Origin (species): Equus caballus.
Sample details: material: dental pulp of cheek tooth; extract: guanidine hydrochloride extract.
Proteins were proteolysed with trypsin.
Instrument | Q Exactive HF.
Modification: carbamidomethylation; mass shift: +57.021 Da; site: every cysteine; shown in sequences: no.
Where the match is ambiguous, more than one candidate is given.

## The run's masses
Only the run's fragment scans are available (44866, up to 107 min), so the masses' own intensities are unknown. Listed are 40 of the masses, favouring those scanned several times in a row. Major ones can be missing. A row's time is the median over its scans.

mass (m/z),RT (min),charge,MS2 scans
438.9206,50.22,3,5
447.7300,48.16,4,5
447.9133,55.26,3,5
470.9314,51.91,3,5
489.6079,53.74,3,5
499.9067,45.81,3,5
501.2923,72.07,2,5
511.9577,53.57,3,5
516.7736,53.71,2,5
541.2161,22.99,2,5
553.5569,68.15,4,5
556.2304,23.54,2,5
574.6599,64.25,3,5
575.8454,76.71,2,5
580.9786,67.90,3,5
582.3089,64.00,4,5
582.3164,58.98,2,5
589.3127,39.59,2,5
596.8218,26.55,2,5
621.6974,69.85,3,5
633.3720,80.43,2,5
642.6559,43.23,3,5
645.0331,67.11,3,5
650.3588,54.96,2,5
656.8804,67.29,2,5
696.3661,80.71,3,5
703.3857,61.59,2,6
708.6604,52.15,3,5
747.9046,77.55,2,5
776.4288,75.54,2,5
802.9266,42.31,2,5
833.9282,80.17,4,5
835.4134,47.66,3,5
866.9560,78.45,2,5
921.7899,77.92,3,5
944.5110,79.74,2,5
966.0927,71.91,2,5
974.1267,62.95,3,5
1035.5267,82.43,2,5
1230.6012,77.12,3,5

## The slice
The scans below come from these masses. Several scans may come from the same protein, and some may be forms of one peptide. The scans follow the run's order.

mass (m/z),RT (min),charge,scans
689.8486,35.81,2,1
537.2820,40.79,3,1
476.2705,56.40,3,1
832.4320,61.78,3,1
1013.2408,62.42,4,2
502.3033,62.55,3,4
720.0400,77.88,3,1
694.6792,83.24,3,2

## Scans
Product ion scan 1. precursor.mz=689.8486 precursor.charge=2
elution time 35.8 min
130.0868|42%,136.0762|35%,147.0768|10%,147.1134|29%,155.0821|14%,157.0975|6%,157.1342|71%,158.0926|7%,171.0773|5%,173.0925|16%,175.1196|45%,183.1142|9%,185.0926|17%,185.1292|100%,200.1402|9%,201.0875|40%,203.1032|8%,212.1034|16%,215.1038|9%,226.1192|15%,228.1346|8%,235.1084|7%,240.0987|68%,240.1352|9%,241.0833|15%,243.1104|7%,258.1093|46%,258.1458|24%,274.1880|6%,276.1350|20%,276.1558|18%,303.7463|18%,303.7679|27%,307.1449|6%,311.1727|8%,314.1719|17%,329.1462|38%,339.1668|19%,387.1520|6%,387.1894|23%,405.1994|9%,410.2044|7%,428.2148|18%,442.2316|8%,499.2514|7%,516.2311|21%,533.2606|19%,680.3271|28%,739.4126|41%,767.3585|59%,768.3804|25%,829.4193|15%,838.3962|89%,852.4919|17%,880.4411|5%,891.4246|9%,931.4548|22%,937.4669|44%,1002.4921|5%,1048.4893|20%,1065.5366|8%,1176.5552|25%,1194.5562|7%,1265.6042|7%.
Labelled peaks: 185.1292 = b2 | 838.3962 = y7 | 157.1342 = a2 | 240.0987 = int. EQ-H2O | 767.3585 = y6 | 258.1093 = int. EQ | 937.4669 = y8 | 130.0868 = y1-NH3 | 201.0875 = int. AE | 329.1462 = int. AEQ | 147.1134 = y1 | 680.3271 = y5 | 1176.5552 = y10-H2O | 258.1458 = y2-H2O | 387.1894 = y3-H2O | 516.2311 = y4-NH3 | 276.1350 = int. FQ | 1048.4893 = y9-NH3 | 533.2606 = y4 | 276.1558 = y2 | 428.2148 = int. AEQV | 314.1719 = b3 | 173.0925 = int. AE-CO | 829.4193 = b8-NH3 | 405.1994 = y3 | 200.1402 = int. QV-CO | 442.2316 = b4 | 228.1346 = int. QV | 1265.6042 = y11 | 235.1084 = int. SF | 387.1520 = int. QEE
Proposed sequence: IAEQVASFQEEK (99%)
From: Catenin alpha-1 (CTNNA1, A0A9L0RRN9)

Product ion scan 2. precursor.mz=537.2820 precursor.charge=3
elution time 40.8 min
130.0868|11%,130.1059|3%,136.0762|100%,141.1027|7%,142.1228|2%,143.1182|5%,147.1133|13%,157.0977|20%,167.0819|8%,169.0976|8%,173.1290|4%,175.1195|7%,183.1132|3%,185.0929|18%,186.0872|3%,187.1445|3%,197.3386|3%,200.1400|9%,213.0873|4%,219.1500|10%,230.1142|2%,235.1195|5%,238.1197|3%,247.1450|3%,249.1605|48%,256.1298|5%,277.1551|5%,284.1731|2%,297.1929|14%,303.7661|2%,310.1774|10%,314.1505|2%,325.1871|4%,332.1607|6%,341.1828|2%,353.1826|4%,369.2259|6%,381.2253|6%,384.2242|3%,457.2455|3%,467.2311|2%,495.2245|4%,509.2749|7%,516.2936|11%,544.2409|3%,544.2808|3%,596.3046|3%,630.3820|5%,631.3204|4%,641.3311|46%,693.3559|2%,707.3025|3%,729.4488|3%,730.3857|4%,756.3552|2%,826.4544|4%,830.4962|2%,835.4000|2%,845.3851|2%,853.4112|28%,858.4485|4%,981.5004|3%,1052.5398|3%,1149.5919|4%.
Labelled peaks: 136.0762 = Imm-Y | 249.1605 = a2 | 641.3311 = y5 | 853.4112 = y7 | 157.0977 = int. PS-CO | 185.0929 = int. PS | 297.1929 = int. PAK | 147.1133 = y1 | 130.0868 = y1-NH3 | 310.1774 = y2 | 200.1400 = int. AK | 167.0819 = int. PS-H2O | 169.0976 = int. PA | 509.2749 = int. PAKPD | 141.1027 = int. PA-CO | 332.1607 = int. PSF | 277.1551 = b2 | 256.1298 = int. SPA | 353.1826 = int. PSPA | 495.2245 = int. PSFY | 1149.5919 = y10 | 213.0873 = int. PD | 981.5004 = y8 | 707.3025 = int. PDPSFY | 544.2409 = int. PDPSF | 457.2455 = y3 | 1052.5398 = y9 | 384.2242 = int. SPAK | 238.1197 = int. SPA-H2O | 544.2808 = y4 | 341.1828 = int. KPD | 756.3552 = y6 | 835.4000 = y7-H2O | 314.1505 = int. PSF-H2O
Proposed sequence: YLPSPAKPDPSFYK (99%)
From: Anion exchange protein (SLC4A1, Q2Z1P9)

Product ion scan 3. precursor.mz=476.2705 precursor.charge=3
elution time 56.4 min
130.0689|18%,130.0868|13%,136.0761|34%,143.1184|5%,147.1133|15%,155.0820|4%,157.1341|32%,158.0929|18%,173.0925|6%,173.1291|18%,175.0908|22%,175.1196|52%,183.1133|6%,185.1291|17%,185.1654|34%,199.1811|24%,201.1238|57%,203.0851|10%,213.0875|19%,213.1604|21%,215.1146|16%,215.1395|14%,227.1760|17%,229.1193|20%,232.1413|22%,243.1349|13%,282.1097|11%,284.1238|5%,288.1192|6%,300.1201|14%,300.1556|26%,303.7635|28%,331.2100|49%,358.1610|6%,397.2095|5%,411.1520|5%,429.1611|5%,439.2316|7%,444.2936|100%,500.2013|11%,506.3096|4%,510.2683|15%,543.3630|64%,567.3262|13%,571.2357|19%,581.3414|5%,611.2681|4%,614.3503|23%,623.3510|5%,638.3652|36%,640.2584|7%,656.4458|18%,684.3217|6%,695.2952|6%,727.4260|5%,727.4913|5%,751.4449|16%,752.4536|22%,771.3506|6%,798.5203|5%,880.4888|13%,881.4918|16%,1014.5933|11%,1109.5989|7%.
Labelled peaks: 444.2936 = y4 | 543.3630 = y5 | 201.1238 = b2 | 175.1196 = y1 | 331.2100 = y3 | 232.1413 = y2 | 571.2357 = int. PDSEAA | 173.1291 = a2 | 656.4458 = y6 | 158.0929 = y1-NH3 | 215.1146 = y2-NH3 | 300.1201 = int. SPD | 282.1097 = int. SPD-H2O | 500.2013 = int. PDSEA | 1014.5933 = y10 | 183.1133 = b2-H2O | 288.1192 = int. SEA | 771.3506 = b8 | 429.1611 = int. PDSE | 727.4913 = y7 | 798.5203 = y8 | 611.2681 = b6-H2O
Proposed sequence: ISPDSEAALVLVGR (99%)
From: Anion exchange protein (SLC4A1, Q2Z1P9)
Probable second peptide in the scan: MALDIEIATYRK (3+, m/z 475.26): 147.1133 = y1 | 203.0851 = b2 | 567.3262 = y4 | 638.3652 = y5 | 751.4449 = y6 | 880.4888 = y7

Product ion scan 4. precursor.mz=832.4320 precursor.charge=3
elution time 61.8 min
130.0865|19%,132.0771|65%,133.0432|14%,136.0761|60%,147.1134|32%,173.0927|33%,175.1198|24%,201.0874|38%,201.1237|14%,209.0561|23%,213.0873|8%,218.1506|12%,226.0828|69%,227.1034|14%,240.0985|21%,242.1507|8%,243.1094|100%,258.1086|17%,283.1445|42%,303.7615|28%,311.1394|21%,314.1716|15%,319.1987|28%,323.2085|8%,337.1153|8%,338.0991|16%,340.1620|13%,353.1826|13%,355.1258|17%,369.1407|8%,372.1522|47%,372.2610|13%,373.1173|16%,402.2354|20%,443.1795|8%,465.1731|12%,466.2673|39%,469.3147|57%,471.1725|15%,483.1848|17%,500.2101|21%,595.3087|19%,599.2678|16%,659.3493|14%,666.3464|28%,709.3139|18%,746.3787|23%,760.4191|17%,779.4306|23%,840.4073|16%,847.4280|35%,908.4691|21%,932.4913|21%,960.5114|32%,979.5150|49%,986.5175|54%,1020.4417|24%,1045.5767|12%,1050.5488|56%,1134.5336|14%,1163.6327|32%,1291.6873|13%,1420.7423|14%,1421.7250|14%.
Labelled peaks: 847.4280 = y8 | 960.5114 = y9 | 175.1198 = y1 | 746.3787 = y7 | 932.4913 = b8 | 133.0432 = Imm-C(cam) | 659.3493 = y6 | 1045.5767 = b9
Proposed sequence: IPQSHIQQICETVLTSGENLAR at M+1 (90%)
From: Glutathione S-transferase LANCL1 (LANCL1, F6X0A7)

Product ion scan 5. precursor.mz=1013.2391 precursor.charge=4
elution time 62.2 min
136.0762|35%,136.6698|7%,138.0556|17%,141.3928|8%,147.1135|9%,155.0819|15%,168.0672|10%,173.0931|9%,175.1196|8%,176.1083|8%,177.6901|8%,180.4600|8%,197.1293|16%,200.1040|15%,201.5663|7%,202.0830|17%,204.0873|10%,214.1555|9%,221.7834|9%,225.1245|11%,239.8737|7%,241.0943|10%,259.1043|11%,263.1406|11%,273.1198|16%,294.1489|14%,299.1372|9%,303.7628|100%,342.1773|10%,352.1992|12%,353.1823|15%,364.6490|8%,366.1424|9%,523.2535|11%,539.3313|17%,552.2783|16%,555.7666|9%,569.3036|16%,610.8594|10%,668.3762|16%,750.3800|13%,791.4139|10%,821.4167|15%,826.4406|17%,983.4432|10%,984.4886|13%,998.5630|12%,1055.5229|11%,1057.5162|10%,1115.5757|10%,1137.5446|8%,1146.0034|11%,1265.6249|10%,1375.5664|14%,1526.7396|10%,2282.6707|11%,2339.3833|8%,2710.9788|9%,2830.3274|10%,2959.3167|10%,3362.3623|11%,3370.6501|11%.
Labelled peaks: 136.0762 = Imm-Y | 826.4406 = b8 | 552.2783 = b5-NH3 | 569.3036 = b5 | 273.1198 = int. SNA | 668.3762 = b6 | 821.4167 = y7 | 353.1823 = b3-NH3 | 984.4886 = y8 | 750.3800 = y6 | 352.1992 = b3-H2O | 1055.5229 = y9 | 523.2535 = y4 | 225.1245 = b2-NH3 | 342.1773 = int. LNN | 214.1555 = a2 | 147.1135 = y1
Proposed sequence: QLQQAVTGISNAAQATASDDASQHQGGGGELAYALNNFDK at M+3 (55%)
From: Catenin alpha-1 (CTNNA1, A0A9L0RRN9), if the peptide is right

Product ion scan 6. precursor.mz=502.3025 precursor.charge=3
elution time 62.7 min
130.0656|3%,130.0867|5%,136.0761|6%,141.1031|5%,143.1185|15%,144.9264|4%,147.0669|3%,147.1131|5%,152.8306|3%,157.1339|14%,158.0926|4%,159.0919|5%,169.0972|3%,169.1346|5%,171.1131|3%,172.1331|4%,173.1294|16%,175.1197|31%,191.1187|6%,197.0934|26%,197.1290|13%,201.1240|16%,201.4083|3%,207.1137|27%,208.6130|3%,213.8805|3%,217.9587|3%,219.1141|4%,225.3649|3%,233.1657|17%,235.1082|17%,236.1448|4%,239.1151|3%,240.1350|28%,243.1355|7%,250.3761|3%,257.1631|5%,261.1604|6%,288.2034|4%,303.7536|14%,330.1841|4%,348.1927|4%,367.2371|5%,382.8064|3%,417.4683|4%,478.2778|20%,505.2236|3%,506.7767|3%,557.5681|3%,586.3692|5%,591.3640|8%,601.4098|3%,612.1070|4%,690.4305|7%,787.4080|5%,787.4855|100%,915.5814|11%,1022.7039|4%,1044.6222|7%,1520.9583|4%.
Labelled peaks: 787.4855 = y7 | 175.1197 = y1 | 207.1137 = int. SF-CO | 478.2778 = y4 | 235.1082 = int. SF | 233.1657 = int. FL-CO | 201.1240 = b2 | 173.1294 = a2 | 143.1185 = int. LG-CO | 197.1290 = int. PV | 915.5814 = y8 | 591.3640 = y5 | 1044.6222 = y9 | 690.4305 = y6 | 243.1355 = int. LE | 261.1604 = int. FL | 257.1631 = y2-NH3 | 367.2371 = int. PVLG | 169.1346 = int. PV-CO | 158.0926 = y1-NH3 | 330.1841 = b3-H2O | 348.1927 = b3 | 171.1131 = int. LG
Proposed sequence: ISFLEKPVLGFVR (99%)
From: Anion exchange protein (SLC4A1, Q2Z1P9)

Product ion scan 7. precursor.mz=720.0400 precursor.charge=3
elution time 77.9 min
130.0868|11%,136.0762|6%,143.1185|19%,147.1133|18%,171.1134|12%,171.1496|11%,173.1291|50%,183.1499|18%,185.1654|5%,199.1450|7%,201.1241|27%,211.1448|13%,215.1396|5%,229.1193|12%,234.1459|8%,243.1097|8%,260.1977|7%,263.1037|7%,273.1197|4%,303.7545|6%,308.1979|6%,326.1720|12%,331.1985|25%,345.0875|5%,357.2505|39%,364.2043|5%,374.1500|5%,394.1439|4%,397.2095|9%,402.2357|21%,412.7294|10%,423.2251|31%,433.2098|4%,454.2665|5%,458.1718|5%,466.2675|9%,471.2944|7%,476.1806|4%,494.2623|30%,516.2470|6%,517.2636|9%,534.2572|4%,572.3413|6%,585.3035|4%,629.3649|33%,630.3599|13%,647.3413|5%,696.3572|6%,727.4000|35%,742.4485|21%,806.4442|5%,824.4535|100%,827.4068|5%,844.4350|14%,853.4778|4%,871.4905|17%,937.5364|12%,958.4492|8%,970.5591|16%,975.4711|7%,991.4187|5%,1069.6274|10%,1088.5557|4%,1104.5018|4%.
Labelled peaks: 824.4535 = y8 | 173.1291 = a2 | 727.4000 = y7 | 423.2251 = int. PPLD | 494.2623 = int. PPLDA | 201.1241 = b2 | 331.1985 = y3 | 402.2357 = y4 | 147.1133 = y1 | 183.1499 = int. LP-CO | 211.1448 = int. LP | 229.1193 = int. LD | 326.1720 = int. PLD | 937.5364 = y9 | 130.0868 = y1-NH3 | 412.7294 = y8^2 | 397.2095 = int. PLDA | 517.2636 = y5 | 234.1459 = y2 | 516.2470 = b5-H2O | 308.1979 = int. LPP | 991.4187 = b9-H2O | 806.4442 = y8-H2O | 364.2043 = y7^2 | 647.3413 = b6 | 534.2572 = b5 | 1104.5018 = b10-H2O | 433.2098 = int. GFLD | 476.1806 = int. LDCS
Proposed sequence: SLEGFLDCSLVLPPLDAPSK (90%)
From: Anion exchange protein (SLC4A1, Q2Z1P9)
Probable second peptide in the scan: AVFNGLNQMIVVELGTNPLK (3+, m/z 719.73): 171.1134 = b2 | 260.1977 = y2 | 357.2505 = y3 | 471.2944 = y4 | 572.3413 = y5 | 629.3649 = y6 | 742.4485 = y7 | 844.4350 = b8 | 871.4905 = y8 | 970.5591 = y9 | 975.4711 = b9 | 1069.6274 = y10 | 1088.5557 = b10

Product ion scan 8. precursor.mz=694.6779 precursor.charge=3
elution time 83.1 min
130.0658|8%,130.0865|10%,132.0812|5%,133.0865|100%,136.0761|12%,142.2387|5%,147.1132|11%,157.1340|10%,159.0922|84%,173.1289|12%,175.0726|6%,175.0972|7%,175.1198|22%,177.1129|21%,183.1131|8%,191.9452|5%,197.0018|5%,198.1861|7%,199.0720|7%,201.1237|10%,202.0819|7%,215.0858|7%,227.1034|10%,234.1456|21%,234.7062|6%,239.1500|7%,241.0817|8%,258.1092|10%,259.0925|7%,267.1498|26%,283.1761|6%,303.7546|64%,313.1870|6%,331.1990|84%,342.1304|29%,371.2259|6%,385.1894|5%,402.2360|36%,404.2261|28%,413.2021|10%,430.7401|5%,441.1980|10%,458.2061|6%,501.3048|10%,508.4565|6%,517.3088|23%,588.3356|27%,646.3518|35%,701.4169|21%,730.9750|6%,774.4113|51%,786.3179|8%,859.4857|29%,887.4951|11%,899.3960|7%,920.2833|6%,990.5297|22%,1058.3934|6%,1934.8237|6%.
Labelled peaks: 331.1990 = y3 | 159.0922 = Imm-W | 402.2360 = y4 | 859.4857 = y9 | 588.3356 = y6 | 990.5297 = y10 | 701.4169 = y7 | 234.1456 = y2 | 147.1132 = y1 | 501.3048 = y5 | 130.0865 = y1-NH3 | 175.0726 = a2 | 313.1870 = y3-H2O
Proposed sequence: DSWNSGIMTVMSALSVAPSK at M+1 (90%)
From: MICOS complex subunit MIC13 (MICOS13, F6R4Q2)

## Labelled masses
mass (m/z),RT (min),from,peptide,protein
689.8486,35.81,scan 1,IAEQVASFQEEK,CTNNA1
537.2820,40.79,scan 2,YLPSPAKPDPSFYK,SLC4A1
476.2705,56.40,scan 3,ISPDSEAALVLVGR,SLC4A1
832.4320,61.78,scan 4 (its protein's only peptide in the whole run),IPQSHIQQICETVLTSGENLAR at M+1,LANCL1 (rests on one peptide)
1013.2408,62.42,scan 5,QLQQAVTGISNAAQATASDDASQHQGGGGELAYALNNFDK at M+3 (uncertain),"CTNNA1, if the peptide is right"
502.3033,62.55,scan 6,ISFLEKPVLGFVR,SLC4A1
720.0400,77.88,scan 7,SLEGFLDCSLVLPPLDAPSK,SLC4A1
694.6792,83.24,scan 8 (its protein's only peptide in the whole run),DSWNSGIMTVMSALSVAPSK at M+1,MICOS13 (rests on one peptide)

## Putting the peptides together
- Scans 2, 3, 6 and 7: 4 peptides of Anion exchange protein (SLC4A1, Q2Z1P9). These scans cover residues 236-262, 327-346 and 364-377 of its 934 residues.